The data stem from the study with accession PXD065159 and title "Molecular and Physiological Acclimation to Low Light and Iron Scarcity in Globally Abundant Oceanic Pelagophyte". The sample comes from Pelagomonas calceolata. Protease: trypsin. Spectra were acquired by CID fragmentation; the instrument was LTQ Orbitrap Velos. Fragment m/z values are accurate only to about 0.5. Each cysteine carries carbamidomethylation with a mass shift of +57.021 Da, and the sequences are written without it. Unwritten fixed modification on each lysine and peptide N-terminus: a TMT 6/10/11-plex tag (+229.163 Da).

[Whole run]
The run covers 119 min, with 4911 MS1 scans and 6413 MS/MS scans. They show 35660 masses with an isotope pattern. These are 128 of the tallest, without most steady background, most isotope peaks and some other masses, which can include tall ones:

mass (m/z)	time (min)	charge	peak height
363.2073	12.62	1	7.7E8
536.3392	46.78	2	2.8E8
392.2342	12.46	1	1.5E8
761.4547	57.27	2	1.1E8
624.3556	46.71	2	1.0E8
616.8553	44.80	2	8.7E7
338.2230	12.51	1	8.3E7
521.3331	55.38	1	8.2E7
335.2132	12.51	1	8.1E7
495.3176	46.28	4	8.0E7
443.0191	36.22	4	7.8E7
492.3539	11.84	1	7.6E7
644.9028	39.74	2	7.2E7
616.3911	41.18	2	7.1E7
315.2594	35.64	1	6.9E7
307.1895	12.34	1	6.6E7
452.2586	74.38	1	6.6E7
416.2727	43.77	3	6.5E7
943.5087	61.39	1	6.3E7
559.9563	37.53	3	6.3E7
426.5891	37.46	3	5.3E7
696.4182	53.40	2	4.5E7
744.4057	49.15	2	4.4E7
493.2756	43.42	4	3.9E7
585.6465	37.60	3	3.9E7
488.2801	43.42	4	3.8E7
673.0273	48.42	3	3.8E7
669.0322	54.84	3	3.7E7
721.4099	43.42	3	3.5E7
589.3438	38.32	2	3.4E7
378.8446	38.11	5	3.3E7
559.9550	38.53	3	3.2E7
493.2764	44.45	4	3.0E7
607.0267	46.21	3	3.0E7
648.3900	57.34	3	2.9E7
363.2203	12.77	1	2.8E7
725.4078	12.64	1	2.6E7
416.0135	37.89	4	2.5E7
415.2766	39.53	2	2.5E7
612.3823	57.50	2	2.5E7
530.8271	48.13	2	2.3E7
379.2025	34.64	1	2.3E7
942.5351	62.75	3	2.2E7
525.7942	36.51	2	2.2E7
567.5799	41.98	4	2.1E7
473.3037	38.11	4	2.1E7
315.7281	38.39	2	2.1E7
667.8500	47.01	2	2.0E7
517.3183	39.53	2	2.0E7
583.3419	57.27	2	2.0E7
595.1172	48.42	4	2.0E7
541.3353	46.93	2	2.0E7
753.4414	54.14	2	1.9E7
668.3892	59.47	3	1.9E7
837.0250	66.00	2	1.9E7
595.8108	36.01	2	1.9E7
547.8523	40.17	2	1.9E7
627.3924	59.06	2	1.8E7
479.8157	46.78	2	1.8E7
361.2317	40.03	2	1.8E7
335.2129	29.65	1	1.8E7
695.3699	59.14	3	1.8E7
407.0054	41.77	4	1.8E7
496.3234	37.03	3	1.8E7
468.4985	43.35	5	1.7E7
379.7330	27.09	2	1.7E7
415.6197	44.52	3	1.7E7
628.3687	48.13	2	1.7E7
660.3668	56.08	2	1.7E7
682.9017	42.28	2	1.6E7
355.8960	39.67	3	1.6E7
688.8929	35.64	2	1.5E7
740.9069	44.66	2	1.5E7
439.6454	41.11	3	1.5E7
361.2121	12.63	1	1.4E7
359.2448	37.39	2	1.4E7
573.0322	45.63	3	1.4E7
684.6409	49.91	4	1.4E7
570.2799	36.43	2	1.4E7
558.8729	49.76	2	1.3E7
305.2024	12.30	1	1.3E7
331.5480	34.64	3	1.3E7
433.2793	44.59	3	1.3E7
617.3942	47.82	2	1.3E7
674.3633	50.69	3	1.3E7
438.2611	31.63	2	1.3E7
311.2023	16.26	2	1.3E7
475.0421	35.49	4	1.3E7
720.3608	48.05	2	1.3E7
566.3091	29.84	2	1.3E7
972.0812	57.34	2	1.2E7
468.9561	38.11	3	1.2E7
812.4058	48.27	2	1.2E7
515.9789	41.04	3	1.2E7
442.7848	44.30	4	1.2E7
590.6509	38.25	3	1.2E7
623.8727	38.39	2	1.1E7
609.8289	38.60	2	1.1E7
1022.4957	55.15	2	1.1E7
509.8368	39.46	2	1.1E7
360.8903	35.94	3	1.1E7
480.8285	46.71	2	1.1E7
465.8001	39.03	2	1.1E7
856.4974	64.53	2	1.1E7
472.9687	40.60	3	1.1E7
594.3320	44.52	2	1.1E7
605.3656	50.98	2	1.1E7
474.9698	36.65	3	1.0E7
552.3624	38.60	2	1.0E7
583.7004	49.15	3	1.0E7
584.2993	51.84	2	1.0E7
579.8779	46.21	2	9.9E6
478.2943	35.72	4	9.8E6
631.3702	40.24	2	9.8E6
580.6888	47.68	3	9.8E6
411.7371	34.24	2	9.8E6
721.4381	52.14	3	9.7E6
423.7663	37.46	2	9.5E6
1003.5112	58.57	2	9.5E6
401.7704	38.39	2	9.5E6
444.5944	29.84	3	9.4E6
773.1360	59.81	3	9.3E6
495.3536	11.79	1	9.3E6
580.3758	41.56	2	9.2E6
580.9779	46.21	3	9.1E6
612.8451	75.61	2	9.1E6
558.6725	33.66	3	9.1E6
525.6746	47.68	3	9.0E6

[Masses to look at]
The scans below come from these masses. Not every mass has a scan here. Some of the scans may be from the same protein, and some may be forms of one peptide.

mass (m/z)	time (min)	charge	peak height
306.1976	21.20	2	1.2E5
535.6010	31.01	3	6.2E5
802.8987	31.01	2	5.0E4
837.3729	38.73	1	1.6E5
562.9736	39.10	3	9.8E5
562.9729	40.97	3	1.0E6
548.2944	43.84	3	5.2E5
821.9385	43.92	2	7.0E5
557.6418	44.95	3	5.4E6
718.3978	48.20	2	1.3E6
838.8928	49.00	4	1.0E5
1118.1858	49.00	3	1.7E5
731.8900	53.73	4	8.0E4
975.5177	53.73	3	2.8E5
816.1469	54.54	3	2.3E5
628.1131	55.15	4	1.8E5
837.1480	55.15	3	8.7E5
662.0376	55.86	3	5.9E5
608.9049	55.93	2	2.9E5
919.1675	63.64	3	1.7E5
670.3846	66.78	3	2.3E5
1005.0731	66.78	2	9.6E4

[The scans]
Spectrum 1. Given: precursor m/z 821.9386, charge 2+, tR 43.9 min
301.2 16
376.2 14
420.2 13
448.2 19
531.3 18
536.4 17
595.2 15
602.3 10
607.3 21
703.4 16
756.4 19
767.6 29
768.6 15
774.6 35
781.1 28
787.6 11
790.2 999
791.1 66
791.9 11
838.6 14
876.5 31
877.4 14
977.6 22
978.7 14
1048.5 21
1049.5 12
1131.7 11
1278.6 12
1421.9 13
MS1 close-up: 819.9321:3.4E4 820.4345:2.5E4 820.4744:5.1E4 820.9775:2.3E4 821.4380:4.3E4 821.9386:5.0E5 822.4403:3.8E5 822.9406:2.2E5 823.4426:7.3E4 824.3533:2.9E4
Shortlist: {"AFM(ox)ATAPTACK": "90%"}
Fragment matches: {"607.3": "y3", "876.5": "y6", "977.6": "y7", "1048.5": "y8", "301.2": "b1", "448.2": "b2", "877.4": "y6 isotope", "978.7": "y7 isotope", "1049.5": "y8 isotope"}

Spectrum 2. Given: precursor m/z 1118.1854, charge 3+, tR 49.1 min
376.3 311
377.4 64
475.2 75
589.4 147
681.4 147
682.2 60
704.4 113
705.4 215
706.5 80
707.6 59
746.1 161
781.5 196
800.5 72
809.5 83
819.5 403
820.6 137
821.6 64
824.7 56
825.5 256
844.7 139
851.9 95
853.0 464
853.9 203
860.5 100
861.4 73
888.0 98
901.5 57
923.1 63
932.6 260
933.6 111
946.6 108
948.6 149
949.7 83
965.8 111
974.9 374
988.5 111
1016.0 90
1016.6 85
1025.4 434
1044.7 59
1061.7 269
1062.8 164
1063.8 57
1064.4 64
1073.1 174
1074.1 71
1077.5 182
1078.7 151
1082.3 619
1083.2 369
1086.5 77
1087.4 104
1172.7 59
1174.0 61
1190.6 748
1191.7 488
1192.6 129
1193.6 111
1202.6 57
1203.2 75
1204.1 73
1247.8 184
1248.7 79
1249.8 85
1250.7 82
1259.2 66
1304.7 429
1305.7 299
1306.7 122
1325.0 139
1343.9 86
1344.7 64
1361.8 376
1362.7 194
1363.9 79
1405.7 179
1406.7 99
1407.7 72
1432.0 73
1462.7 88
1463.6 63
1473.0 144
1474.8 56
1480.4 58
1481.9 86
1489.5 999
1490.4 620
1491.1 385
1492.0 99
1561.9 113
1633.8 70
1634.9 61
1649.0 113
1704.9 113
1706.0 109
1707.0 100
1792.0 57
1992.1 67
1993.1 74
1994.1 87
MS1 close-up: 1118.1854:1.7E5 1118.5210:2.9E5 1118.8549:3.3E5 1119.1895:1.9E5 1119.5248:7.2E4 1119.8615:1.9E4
Shortlist: {"NMTEGGEEINTGGNASAEGGGEELDDNVK": "99%"}
Fragment matches: {"376.3": "y1", "589.4": "y3", "704.4": "y4", "932.6": "y6", "1061.7": "y7", "1247.8": "y9", "1361.8": "y11", "681.4": "y11(2+)", "746.1": "y12(2+)", "1561.9": "y13", "781.5": "y13(2+)", "860.5": "y15(2+)", "974.9": "y18(2+)", "1203.2": "y22(2+)", "475.2": "b2", "705.4": "b4", "948.6": "b7", "1077.5": "b8", "1405.7": "b11", "1462.7": "b12", "1633.8": "b14", "1704.9": "b15", "853.0": "b15(2+)", "1792.0": "b16", "1992.1": "b18", "1489.5": "b28(2+)", "923.1": "b17-H2O(2+)", "1480.4": "b28-H2O(2+)", "819.5": "y5 or b6", "1016.0": "b19-H2O(2+) or y19-H2O(2+)", "1025.4": "y19(2+) or b19(2+)", "1073.1": "b21-H2O(2+) or y20-H2O(2+)", "1082.3": "y20(2+) or b21(2+)", "1190.6": "y8 or b9", "1304.7": "y10 or b10", "1325.0": "y25(2+) or b25(2+)", "377.4": "y1 isotope", "706.5": "b4 isotope", "933.6": "y6 isotope", "949.7": "b7 isotope", "1062.8": "y7 isotope", "1078.7": "b8 isotope", "1248.7": "y9 isotope", "1362.7": "y11 isotope", "1406.7": "b11 isotope", "1463.6": "b12 isotope", "1634.9": "b14 isotope", "1706.0": "b15 isotope", "1993.1": "b18 isotope"}

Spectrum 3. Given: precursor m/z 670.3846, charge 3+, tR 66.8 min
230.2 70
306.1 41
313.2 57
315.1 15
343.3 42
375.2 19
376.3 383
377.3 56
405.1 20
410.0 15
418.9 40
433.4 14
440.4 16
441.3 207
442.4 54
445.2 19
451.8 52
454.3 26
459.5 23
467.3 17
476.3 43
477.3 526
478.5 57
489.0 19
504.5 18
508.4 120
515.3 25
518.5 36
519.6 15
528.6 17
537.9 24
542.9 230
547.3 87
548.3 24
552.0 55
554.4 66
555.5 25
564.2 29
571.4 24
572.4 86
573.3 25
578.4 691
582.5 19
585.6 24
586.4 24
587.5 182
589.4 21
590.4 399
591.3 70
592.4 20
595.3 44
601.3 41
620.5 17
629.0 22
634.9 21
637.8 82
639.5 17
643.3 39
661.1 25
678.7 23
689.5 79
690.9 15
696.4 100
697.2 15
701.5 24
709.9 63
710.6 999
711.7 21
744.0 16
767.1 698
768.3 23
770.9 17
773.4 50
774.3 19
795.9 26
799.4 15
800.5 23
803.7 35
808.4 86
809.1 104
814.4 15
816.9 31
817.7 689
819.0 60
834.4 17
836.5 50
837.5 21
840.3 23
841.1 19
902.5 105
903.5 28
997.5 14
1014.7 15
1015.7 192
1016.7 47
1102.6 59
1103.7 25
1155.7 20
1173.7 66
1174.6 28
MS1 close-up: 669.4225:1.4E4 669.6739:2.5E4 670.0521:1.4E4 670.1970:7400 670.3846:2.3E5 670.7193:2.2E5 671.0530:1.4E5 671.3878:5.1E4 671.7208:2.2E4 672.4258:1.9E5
Shortlist: {"VFAPEEISAM(ox)VLTK": "99%"}
Fragment matches: {"376.3": "y1", "477.3": "y2", "590.4": "y3", "689.5": "y4", "836.5": "y5", "554.4": "y8(2+)", "476.3": "b2", "547.3": "b3", "773.4": "b5", "902.5": "b6", "1015.7": "b7", "508.4": "b7(2+)", "1102.6": "b8", "1173.7": "b9", "587.5": "b9(2+)", "710.6": "b11(2+)", "767.1": "b12(2+)", "817.7": "b13(2+)", "572.4": "y3-H2O", "542.9": "b8-H2O(2+)", "578.4": "b9-H2O(2+)", "808.4": "b13-H2O(2+)", "377.3": "y1 isotope", "478.5": "y2 isotope", "548.3": "b3 isotope", "573.3": "y3-H2O isotope", "591.3": "y3 isotope", "774.3": "b5 isotope", "837.5": "y5 isotope", "903.5": "b6 isotope", "1016.7": "b7 isotope", "1103.7": "b8 isotope", "1174.6": "b9 isotope"}

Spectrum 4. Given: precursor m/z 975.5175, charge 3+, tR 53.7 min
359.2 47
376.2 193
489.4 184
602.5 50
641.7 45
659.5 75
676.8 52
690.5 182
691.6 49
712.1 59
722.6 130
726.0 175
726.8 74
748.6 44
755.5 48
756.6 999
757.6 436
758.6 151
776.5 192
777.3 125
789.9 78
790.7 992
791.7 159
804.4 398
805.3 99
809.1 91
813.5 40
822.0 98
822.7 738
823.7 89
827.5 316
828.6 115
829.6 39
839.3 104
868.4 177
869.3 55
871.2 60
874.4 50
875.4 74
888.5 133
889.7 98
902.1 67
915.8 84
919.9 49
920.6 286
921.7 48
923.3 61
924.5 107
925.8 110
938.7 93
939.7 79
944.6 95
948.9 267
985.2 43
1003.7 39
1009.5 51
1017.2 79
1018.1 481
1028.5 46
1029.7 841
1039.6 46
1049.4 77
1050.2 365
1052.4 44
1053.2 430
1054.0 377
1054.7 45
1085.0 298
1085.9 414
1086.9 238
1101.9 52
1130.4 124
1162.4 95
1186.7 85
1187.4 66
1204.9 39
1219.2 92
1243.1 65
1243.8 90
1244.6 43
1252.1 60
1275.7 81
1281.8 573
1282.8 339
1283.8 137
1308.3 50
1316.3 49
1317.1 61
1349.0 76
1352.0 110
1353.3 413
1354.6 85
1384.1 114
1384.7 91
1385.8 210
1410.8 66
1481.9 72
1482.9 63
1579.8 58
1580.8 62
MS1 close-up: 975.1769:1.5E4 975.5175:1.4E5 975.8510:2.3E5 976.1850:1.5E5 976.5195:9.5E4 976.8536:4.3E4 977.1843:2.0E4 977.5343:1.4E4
Shortlist: {"EM(ox)CSDAFKAEPVEEAPGIIK": "99%"}
Fragment matches: {"376.2": "y1", "489.4": "y2", "602.5": "y3", "659.5": "y4", "756.6": "y5", "827.5": "y6", "1085.9": "y8", "1281.8": "y10", "1410.8": "y11", "1481.9": "y12", "1130.4": "y17(2+)", "359.2": "b1", "868.4": "b5", "722.6": "b8(2+)", "822.7": "b10(2+)", "871.2": "b11(2+)", "1049.4": "b14(2+)", "1085.0": "b15(2+)", "1162.4": "b17(2+)", "938.7": "y7-H2O", "757.6": "y5 isotope", "828.6": "y6 isotope", "869.3": "b5 isotope", "1282.8": "y10 isotope", "1482.9": "y12 isotope"}

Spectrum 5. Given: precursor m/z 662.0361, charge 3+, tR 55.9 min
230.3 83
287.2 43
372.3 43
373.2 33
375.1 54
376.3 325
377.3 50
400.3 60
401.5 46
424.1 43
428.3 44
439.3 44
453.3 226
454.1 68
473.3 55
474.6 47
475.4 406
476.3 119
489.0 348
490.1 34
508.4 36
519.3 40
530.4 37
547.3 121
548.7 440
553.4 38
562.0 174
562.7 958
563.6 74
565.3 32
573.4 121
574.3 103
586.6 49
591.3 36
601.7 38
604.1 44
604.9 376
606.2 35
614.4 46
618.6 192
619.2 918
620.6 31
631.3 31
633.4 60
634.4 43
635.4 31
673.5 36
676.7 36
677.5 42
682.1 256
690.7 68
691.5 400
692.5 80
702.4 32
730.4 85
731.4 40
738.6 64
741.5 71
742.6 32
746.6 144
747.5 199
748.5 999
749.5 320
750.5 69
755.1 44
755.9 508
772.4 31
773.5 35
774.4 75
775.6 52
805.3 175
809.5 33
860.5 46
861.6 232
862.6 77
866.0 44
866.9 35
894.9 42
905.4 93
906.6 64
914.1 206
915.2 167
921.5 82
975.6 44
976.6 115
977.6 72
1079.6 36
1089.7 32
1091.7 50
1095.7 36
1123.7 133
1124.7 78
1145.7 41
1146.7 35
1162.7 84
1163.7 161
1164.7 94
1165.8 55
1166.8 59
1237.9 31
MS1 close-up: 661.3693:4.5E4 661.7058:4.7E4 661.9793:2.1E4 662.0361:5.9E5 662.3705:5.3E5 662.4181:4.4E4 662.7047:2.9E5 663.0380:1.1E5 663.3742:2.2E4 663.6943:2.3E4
Shortlist: {"MRSTAEAFLGSEVK": "99%"}
Fragment matches: {"376.3": "y1", "475.4": "y2", "691.5": "y4", "748.5": "y5", "861.6": "y6", "1079.6": "y8", "604.9": "y9(2+)", "905.4": "b6", "453.3": "b6(2+)", "976.6": "b7", "489.0": "b7(2+)", "1123.7": "b8", "562.7": "b8(2+)", "619.2": "b9(2+)", "755.9": "b12(2+)", "805.3": "b13(2+)", "730.4": "y5-H2O", "746.6": "b12-H2O(2+)", "682.1": "b11-H2O(2+) or y11-H2O(2+)", "377.3": "y1 isotope", "476.3": "y2 isotope", "692.5": "y4 isotope", "749.5": "y5 isotope", "862.6": "y6 isotope", "977.6": "b7 isotope", "1124.7": "b8 isotope"}

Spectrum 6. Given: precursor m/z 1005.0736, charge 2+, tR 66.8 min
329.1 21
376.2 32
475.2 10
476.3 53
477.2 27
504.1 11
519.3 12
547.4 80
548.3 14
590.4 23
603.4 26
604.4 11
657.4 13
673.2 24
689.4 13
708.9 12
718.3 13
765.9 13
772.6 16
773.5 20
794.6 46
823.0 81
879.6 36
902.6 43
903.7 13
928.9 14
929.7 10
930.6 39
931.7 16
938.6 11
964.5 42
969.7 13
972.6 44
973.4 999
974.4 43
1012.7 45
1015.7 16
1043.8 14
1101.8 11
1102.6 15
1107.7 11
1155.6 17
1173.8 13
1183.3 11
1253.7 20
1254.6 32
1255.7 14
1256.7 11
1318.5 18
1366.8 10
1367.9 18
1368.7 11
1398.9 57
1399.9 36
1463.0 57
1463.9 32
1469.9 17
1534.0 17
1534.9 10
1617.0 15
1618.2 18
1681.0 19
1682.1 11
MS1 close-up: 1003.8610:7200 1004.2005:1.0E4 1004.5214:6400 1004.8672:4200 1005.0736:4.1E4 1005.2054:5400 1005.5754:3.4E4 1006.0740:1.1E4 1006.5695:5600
Same neutral mass as scan 3, in a different charge state and at about the same time. Recurring here: scan 3's b2, b3, b6, y1 and y3.
Shortlist: {"VFAPEEISAM(ox)VLTK": "90%"}
Fragment matches: {"376.2": "y1", "590.4": "y3", "1463.0": "y11", "329.1": "b1", "476.3": "b2", "547.4": "b3", "902.6": "b6", "548.3": "b3 isotope", "903.7": "b6 isotope", "1463.9": "y11 isotope"}

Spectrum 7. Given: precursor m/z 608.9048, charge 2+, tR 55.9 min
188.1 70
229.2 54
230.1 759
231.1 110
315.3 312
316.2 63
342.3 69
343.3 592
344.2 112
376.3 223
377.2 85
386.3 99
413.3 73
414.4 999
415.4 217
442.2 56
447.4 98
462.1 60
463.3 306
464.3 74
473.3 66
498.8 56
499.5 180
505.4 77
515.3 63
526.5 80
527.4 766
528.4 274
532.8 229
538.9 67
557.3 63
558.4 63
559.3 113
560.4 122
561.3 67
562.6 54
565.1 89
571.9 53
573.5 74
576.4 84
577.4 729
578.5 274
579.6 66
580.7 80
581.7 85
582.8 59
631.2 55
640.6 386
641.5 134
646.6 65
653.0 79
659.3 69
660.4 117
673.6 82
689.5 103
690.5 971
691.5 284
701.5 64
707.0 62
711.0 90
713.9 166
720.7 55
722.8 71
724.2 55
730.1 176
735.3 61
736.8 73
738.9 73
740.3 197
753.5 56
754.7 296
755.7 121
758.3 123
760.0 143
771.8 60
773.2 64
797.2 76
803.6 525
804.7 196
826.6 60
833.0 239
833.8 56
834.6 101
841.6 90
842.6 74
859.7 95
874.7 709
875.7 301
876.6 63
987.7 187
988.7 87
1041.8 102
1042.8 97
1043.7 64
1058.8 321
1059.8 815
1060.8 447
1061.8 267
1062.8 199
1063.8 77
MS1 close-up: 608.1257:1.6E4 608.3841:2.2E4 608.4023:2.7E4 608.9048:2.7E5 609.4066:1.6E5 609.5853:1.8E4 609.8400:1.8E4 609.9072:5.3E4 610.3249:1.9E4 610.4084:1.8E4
Shortlist: {"LAILNSK": "99%"}
Fragment matches: {"376.3": "y1", "463.3": "y2", "577.4": "y3", "690.5": "y4", "803.6": "y5", "874.7": "y6", "343.3": "b1", "414.4": "b2", "527.4": "b3", "640.6": "b4", "754.7": "b5", "841.6": "b6", "560.4": "y3-NH3", "315.3": "a1", "386.3": "a2", "499.5": "a3", "415.4": "b2 isotope", "464.3": "y2 isotope", "528.4": "b3 isotope", "578.5": "y3 isotope", "641.5": "b4 isotope", "691.5": "y4 isotope", "755.7": "b5 isotope", "804.7": "y5 isotope", "875.7": "y6 isotope"}

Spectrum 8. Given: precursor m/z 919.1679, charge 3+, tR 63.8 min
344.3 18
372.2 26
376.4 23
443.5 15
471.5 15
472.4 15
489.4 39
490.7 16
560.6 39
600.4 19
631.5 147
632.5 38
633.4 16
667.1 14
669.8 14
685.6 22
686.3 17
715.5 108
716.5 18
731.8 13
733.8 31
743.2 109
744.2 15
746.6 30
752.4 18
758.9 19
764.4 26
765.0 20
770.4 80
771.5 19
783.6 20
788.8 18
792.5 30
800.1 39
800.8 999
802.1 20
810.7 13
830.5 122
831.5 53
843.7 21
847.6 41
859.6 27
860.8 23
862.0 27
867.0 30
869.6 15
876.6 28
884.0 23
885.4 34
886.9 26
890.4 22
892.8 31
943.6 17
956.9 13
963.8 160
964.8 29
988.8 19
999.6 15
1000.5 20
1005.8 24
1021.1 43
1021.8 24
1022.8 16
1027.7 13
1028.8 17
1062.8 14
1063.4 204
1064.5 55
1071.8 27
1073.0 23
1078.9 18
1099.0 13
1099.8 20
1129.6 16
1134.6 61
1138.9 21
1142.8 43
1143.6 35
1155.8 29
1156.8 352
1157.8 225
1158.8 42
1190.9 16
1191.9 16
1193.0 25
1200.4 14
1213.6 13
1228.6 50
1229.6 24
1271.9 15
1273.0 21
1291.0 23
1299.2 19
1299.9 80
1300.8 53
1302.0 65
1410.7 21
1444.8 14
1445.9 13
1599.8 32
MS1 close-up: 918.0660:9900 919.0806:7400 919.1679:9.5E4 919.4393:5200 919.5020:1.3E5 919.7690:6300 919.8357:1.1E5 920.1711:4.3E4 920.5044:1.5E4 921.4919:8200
Shortlist: {"AAVEDDLQAARDDPSLLDAALK": "99%"}
Fragment matches: {"376.4": "y1", "489.4": "y2", "560.6": "y3", "631.5": "y4", "746.6": "y5", "859.6": "y6", "1156.8": "y9", "963.8": "y16(2+)", "1021.1": "y17(2+)", "372.2": "b2", "715.5": "b5", "830.5": "b6", "743.2": "b12(2+)", "1599.8": "b13", "800.8": "b13(2+)", "1063.4": "b18(2+)", "632.5": "y4 isotope", "716.5": "b5 isotope", "831.5": "b6 isotope", "1157.8": "y9 isotope"}

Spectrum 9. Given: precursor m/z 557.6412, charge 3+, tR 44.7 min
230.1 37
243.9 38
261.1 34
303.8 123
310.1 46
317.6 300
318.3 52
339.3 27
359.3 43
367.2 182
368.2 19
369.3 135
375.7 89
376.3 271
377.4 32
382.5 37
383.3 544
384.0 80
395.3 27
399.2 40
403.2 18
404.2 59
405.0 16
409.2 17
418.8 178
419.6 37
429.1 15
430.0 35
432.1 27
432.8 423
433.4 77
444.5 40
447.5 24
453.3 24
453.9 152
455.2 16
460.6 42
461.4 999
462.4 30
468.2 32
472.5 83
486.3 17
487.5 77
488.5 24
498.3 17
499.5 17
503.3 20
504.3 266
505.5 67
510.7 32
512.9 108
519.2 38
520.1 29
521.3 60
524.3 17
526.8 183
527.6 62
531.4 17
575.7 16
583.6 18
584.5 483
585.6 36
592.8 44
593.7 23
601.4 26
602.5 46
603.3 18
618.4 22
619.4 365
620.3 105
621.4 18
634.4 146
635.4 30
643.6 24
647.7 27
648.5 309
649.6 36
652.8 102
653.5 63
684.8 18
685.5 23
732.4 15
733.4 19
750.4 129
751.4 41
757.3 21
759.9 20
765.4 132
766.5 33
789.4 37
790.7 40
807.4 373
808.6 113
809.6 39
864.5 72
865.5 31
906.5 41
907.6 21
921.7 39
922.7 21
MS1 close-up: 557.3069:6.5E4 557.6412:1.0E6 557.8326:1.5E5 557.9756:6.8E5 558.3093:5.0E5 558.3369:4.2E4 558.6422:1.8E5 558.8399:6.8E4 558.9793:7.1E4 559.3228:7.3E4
Shortlist: {"HPGIMVGMDQK": "99%"}
Fragment matches: {"376.3": "y1", "504.3": "y2", "619.4": "y3", "750.4": "y4", "375.7": "y4(2+)", "807.4": "y5", "404.2": "y5(2+)", "906.5": "y6", "453.9": "y6(2+)", "519.2": "y7(2+)", "652.8": "y10(2+)", "367.2": "b1", "521.3": "b3", "634.4": "b4", "317.6": "b4(2+)", "765.4": "b5", "383.3": "b5(2+)", "864.5": "b6", "432.8": "b6(2+)", "461.4": "b7(2+)", "526.8": "b8(2+)", "584.5": "b9(2+)", "648.5": "b10(2+)", "339.3": "a1", "368.2": "b1 isotope", "377.4": "y1 isotope", "505.5": "y2 isotope", "620.3": "y3 isotope", "635.4": "b4 isotope", "751.4": "y4 isotope", "766.5": "b5 isotope", "865.5": "b6 isotope", "907.6": "y6 isotope"}

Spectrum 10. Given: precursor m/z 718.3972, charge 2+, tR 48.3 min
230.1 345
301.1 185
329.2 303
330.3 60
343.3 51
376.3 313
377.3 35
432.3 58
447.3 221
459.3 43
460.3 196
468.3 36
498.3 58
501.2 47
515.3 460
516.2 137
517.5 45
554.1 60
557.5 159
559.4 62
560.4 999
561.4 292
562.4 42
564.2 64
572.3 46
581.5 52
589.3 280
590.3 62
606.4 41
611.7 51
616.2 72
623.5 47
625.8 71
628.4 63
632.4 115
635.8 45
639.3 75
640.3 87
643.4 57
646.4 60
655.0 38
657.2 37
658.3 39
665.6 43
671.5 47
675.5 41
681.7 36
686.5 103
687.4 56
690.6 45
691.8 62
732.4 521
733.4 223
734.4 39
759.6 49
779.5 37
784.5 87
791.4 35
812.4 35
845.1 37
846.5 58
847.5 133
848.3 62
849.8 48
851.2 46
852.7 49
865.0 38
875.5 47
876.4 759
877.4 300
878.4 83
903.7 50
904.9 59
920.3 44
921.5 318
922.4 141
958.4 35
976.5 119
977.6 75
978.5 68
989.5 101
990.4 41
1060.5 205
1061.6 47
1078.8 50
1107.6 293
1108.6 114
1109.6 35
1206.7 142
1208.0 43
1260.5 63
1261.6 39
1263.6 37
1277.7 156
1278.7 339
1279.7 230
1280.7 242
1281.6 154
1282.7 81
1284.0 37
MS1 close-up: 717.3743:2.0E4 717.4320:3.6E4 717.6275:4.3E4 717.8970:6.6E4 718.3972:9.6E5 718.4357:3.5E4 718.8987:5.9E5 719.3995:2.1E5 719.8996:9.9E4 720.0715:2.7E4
Shortlist: {"VMEDGDLAK": "99%"}
Fragment matches: {"376.3": "y1", "447.3": "y2", "560.4": "y3", "675.5": "y4", "732.4": "y5", "847.5": "y6", "976.5": "y7", "1107.6": "y8", "329.2": "b1", "460.3": "b2", "589.3": "b3", "876.4": "b6", "989.5": "b7", "1060.5": "b8", "958.4": "y7-H2O", "301.1": "a1", "432.3": "a2", "377.3": "y1 isotope", "590.3": "b3 isotope", "733.4": "y5 isotope", "848.3": "y6 isotope", "877.4": "b6 isotope", "977.6": "y7 isotope", "990.4": "b7 isotope", "1061.6": "b8 isotope", "1108.6": "y8 isotope"}

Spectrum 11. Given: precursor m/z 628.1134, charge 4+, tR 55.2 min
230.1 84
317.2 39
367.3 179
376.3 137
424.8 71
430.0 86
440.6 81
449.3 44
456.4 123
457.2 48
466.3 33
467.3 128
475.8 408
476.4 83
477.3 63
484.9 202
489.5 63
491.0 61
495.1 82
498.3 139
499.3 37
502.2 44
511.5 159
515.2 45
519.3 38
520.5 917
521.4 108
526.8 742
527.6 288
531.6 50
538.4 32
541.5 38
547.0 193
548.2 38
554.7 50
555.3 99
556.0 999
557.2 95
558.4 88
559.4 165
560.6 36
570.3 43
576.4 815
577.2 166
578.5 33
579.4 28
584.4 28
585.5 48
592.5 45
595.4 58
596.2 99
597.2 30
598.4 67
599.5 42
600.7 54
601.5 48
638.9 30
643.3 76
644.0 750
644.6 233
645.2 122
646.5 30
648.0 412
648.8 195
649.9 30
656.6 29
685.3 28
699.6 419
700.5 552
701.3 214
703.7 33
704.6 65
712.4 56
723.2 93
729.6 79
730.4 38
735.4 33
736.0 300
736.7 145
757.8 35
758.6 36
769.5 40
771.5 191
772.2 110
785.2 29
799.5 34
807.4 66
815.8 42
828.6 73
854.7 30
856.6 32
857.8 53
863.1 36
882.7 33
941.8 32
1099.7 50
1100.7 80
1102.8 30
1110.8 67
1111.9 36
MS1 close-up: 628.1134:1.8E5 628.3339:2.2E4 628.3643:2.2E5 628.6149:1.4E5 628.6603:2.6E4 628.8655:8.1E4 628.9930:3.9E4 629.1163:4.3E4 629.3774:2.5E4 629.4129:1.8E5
Shortlist: {"IINEPTAAAIAYGM(ox)DKK": "99%"}
Fragment matches: {"376.3": "y1", "367.3": "y2(2+)", "498.3": "y4(2+)", "526.8": "y5(2+)", "644.0": "y7(2+)", "700.5": "y8(2+)", "467.3": "y8(3+)", "736.0": "y9(2+)", "771.5": "y10(2+)", "723.2": "y16(3+)", "456.4": "b2", "570.3": "b3", "699.6": "b4", "520.5": "b8(2+)", "556.0": "b9(2+)", "648.0": "b11(2+)", "511.5": "b8-H2O(2+)", "547.0": "b9-H2O(2+)", "457.2": "b2 isotope"}

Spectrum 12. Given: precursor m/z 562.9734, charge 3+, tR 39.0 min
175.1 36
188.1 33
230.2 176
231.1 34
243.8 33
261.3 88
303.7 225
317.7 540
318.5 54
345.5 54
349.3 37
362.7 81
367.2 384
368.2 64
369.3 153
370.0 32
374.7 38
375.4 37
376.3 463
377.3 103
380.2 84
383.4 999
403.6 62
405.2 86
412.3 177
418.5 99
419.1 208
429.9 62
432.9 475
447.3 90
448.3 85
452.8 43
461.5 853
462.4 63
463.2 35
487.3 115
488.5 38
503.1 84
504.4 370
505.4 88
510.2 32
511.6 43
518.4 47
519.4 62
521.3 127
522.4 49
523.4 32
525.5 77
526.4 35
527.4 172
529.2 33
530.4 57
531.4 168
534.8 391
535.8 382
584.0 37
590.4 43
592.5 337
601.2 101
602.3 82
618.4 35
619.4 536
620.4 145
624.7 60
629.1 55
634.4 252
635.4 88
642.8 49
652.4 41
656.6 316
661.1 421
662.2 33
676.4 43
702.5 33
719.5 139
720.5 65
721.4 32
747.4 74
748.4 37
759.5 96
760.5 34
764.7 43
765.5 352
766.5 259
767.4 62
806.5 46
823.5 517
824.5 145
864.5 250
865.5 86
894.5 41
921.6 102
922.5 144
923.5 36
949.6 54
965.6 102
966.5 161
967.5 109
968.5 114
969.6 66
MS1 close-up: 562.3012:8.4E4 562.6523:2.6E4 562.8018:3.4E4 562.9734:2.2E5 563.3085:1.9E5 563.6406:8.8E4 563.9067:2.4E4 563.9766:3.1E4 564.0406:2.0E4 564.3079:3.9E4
Relative to scan 9, the neutral mass is about 16.00 Da heavier. Shared peaks include scan 9's b5, b5(2+), b6, b6(2+), b7(2+), y1, y2 and y3. Shifted by that mass, divided by the ion's charge: that scan's b8(2+) to 534.8, b9(2+) to 592.5, b10(2+) to 656.6, y5 to 823.5, y5(2+) to 412.3.
Shortlist: {"HPGIMVGM(ox)DQK": "99%"}
Fragment matches: {"376.3": "y1", "504.4": "y2", "619.4": "y3", "823.5": "y5", "412.3": "y5(2+)", "922.5": "y6", "527.4": "y7(2+)", "661.1": "y10(2+)", "367.2": "b1", "521.3": "b3", "261.3": "b3(2+)", "634.4": "b4", "317.7": "b4(2+)", "765.5": "b5", "383.4": "b5(2+)", "864.5": "b6", "432.9": "b6(2+)", "921.6": "b7", "461.5": "b7(2+)", "534.8": "b8(2+)", "592.5": "b9(2+)", "656.6": "b10(2+)", "487.3": "y2-NH3", "747.4": "b5-H2O", "368.2": "b1 isotope", "377.3": "y1 isotope", "505.4": "y2 isotope", "522.4": "b3 isotope", "620.4": "y3 isotope", "635.4": "b4 isotope", "824.5": "y5 isotope", "865.5": "b6 isotope", "923.5": "y6 isotope"}

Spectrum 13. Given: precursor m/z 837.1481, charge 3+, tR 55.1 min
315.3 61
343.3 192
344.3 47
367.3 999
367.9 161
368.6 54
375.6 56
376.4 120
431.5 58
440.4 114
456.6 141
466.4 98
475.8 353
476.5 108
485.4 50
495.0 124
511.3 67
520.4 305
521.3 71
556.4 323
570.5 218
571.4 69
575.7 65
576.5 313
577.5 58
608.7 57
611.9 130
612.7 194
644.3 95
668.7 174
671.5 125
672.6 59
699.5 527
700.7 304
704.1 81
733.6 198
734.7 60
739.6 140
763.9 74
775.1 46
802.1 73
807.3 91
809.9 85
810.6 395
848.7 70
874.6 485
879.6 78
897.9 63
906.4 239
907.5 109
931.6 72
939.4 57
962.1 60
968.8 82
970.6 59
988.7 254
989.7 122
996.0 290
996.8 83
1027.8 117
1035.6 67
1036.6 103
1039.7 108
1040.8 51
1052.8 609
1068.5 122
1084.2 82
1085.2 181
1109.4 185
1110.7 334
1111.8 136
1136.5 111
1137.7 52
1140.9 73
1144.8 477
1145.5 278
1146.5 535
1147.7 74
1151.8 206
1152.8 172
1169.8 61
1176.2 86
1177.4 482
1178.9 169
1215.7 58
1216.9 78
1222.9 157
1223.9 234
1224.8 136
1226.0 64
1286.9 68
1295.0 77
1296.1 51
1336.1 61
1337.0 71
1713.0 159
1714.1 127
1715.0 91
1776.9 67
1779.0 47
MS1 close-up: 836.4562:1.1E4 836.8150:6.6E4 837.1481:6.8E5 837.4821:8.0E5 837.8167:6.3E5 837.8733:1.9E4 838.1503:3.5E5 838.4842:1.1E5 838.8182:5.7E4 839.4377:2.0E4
Same neutral mass as scan 11, at another charge and at about the same time. The peaks in common include scan 11's b2, b3, b4, b8(2+), y1 and y2(2+).
Shortlist: {"IINEPTAAAIAYGM(ox)DKK": "99%"}
Fragment matches: {"376.4": "y1", "733.6": "y2", "367.3": "y2(2+)", "848.7": "y3", "1052.8": "y5", "1215.7": "y6", "1286.9": "y7", "807.3": "y11(2+)", "906.4": "y13(2+)", "970.6": "y14(2+)", "1027.8": "y15(2+)", "1084.2": "y16(2+)", "343.3": "b1", "456.6": "b2", "570.5": "b3", "699.5": "b4", "968.8": "b7", "1039.7": "b8", "520.4": "b8(2+)", "1110.7": "b9", "1223.9": "b10", "612.7": "b10(2+)", "1295.0": "b11", "1776.9": "b15", "879.6": "b6-H2O", "315.3": "a1", "571.4": "b3 isotope", "734.7": "y2 isotope", "1040.8": "b8 isotope", "1111.8": "b9 isotope", "1224.8": "b10 isotope", "1296.1": "b11 isotope"}

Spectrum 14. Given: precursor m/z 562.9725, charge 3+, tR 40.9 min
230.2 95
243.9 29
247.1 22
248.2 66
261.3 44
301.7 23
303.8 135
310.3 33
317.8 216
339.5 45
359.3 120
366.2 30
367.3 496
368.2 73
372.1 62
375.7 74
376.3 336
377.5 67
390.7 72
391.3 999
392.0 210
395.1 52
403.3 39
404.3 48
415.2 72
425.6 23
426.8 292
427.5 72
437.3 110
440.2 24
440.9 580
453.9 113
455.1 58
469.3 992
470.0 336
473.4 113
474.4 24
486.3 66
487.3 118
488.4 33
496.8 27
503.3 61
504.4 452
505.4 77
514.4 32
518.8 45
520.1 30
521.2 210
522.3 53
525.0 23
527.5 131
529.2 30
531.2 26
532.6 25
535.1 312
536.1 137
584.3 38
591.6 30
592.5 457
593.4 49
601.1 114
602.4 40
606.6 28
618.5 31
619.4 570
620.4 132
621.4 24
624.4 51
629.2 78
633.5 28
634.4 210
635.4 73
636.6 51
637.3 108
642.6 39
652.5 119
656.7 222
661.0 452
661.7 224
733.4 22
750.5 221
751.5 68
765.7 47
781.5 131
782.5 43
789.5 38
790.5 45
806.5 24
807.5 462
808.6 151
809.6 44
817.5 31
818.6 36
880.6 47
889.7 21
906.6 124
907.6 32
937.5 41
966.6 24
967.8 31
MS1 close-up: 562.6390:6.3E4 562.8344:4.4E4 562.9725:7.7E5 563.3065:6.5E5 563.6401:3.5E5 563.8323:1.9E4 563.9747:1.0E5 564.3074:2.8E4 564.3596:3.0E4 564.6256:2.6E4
Same precursor as scan 12, but 2 min later. A modification may sit on another residue here, which would move the fragments between the two sites. Shared peaks include that scan's b8(2+), b9(2+), b10(2+), y1, y2, y3, y7(2+) and y10(2+).
Shortlist: {"HPGIM(ox)VGMDQK": "99%"}
Fragment matches: {"376.3": "y1", "504.4": "y2", "619.4": "y3", "750.5": "y4", "807.5": "y5", "404.3": "y5(2+)", "906.6": "y6", "453.9": "y6(2+)", "527.5": "y7(2+)", "661.0": "y10(2+)", "367.3": "b1", "634.4": "b4", "317.8": "b4(2+)", "781.5": "b5", "391.3": "b5(2+)", "880.6": "b6", "440.9": "b6(2+)", "937.5": "b7", "469.3": "b7(2+)", "535.1": "b8(2+)", "592.5": "b9(2+)", "656.7": "b10(2+)", "359.3": "y1-NH3", "487.3": "y2-NH3", "368.2": "b1 isotope", "377.5": "y1 isotope", "488.4": "y2-NH3 isotope", "505.4": "y2 isotope", "620.4": "y3 isotope", "635.4": "b4 isotope", "751.5": "y4 isotope", "782.5": "b5 isotope", "808.6": "y5 isotope", "907.6": "y6 isotope"}

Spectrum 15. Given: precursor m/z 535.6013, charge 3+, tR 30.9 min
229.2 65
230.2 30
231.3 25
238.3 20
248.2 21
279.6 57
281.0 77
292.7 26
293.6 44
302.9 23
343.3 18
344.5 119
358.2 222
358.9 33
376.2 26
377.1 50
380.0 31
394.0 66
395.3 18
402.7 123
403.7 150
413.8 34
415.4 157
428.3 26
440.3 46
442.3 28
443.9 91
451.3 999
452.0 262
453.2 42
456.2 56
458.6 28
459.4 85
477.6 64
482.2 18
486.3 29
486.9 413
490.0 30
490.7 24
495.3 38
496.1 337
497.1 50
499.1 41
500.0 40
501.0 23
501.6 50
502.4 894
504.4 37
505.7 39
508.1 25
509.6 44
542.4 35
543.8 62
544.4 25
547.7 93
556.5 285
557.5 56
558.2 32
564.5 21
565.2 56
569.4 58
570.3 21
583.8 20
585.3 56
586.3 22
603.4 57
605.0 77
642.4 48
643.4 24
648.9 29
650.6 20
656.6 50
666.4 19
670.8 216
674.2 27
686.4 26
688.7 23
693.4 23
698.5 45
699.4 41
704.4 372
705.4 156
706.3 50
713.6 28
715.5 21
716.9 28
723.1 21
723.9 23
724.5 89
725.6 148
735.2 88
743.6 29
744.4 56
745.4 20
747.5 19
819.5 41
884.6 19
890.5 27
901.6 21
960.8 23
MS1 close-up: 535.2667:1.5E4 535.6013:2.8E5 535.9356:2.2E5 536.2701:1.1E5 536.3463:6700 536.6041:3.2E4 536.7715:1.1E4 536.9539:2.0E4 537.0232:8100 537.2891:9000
Shortlist: {"AREEADARPMET": "99%"}
Fragment matches: {"704.4": "y6", "819.5": "y7", "890.5": "y8", "715.5": "b4", "358.2": "b4(2+)", "901.6": "b6", "451.3": "b6(2+)", "486.9": "b7(2+)", "496.1": "b11(3+)", "705.4": "y6 isotope"}

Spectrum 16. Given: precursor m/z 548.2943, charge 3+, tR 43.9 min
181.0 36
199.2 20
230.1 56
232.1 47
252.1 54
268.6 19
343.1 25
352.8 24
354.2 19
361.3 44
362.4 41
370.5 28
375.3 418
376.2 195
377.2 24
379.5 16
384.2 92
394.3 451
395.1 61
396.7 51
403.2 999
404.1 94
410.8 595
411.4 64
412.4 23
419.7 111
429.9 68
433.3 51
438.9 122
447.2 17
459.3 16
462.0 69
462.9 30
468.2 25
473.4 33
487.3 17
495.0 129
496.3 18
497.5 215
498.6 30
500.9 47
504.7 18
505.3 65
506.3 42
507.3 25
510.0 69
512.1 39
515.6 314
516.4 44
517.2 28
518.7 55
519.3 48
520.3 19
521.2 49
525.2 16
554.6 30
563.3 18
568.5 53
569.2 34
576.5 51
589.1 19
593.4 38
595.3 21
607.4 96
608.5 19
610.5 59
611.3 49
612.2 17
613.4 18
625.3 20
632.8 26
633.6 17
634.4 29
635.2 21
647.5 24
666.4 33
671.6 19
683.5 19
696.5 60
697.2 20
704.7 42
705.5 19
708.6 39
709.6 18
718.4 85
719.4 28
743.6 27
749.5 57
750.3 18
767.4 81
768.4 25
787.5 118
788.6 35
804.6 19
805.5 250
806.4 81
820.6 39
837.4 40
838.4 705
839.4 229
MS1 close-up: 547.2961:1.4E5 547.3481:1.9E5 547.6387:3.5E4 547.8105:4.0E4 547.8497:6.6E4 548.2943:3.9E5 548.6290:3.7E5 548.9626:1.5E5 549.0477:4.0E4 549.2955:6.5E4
Shortlist: {"AFM(ox)ATAPTACK": "99%"}
Fragment matches: {"607.4": "y3", "805.5": "y5", "403.2": "y5(2+)", "438.9": "y6(2+)", "595.3": "b3", "666.4": "b4", "767.4": "b5", "384.2": "b5(2+)", "838.4": "b6", "419.7": "b6(2+)", "787.5": "y5-H2O", "394.3": "y5-H2O(2+)", "375.3": "b5-H2O(2+)", "410.8": "b6-H2O(2+)", "608.5": "y3 isotope", "768.4": "b5 isotope", "788.6": "y5-H2O isotope", "806.4": "y5 isotope", "839.4": "b6 isotope"}

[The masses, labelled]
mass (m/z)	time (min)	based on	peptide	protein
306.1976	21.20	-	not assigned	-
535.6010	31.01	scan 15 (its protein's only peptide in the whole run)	AREEADARPMET	DNA-directed RNA polymerase RBP11-like dimerisation domain-containing protein (A0A7S4A5Q2) (rests on one peptide)
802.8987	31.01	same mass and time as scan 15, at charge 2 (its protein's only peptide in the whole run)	AREEADARPMET	DNA-directed RNA polymerase RBP11-like dimerisation domain-containing protein (A0A7S4A5Q2) (rests on one peptide)
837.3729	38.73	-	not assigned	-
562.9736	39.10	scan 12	HPGIMVGM(ox)DQK	Actin (A0A8J2X2J8)
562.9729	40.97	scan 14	HPGIM(ox)VGMDQK	Actin (A0A8J2X2J8)
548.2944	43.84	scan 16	AFM(ox)ATAPTACK	Ubiquitin-like domain-containing protein (A0A8J2T3N9)
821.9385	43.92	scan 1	AFM(ox)ATAPTACK	Ubiquitin-like domain-containing protein (A0A8J2T3N9)
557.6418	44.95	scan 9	HPGIMVGMDQK	Actin (A0A8J2X2J8)
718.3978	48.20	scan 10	VMEDGDLAK	Endoplasmic reticulum chaperone BIP (A0A8J2S8D5)
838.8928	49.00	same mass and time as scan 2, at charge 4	NMTEGGEEINTGGNASAEGGGEELDDNVK	Ubiquitin-like domain-containing protein (A0A8J2T3N9)
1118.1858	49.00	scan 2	NMTEGGEEINTGGNASAEGGGEELDDNVK	Ubiquitin-like domain-containing protein (A0A8J2T3N9)
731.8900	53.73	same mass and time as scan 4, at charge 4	EM(ox)CSDAFKAEPVEEAPGIIK	Ubiquitin-like domain-containing protein (A0A8J2T3N9)
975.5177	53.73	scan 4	EM(ox)CSDAFKAEPVEEAPGIIK	Ubiquitin-like domain-containing protein (A0A8J2T3N9)
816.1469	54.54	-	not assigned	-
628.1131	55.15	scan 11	IINEPTAAAIAYGM(ox)DKK	Endoplasmic reticulum chaperone BIP (A0A8J2S8D5)
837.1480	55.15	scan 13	IINEPTAAAIAYGM(ox)DKK	Endoplasmic reticulum chaperone BIP (A0A8J2S8D5)
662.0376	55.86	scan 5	MRSTAEAFLGSEVK	Endoplasmic reticulum chaperone BIP (A0A8J2S8D5)
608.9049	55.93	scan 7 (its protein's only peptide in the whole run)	LAILNSK	IST1 homolog (A0A7S4A7X1) (rests on one peptide)
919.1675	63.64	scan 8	AAVEDDLQAARDDPSLLDAALK	Spondin domain-containing protein (A0A8J2SRF1)
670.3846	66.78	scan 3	VFAPEEISAM(ox)VLTK	Endoplasmic reticulum chaperone BIP (A0A8J2S8D5)
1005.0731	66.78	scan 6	VFAPEEISAM(ox)VLTK	Endoplasmic reticulum chaperone BIP (A0A8J2S8D5)

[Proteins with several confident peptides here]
- Scans 1, 2, 4 and 16: 3 peptides of Ubiquitin-like domain-containing protein (PECAL_6P19210, A0A8J2T3N9). These scans cover residues 129-148, 153-181 and 229-239 of its 286 residues.
- Scans 3, 5, 6, 10, 11 and 13: 4 peptides of Endoplasmic reticulum chaperone BIP (PECAL_1P02760, A0A8J2S8D5). These scans cover residues 133-160, 192-208 and 339-347 of its 474 residues.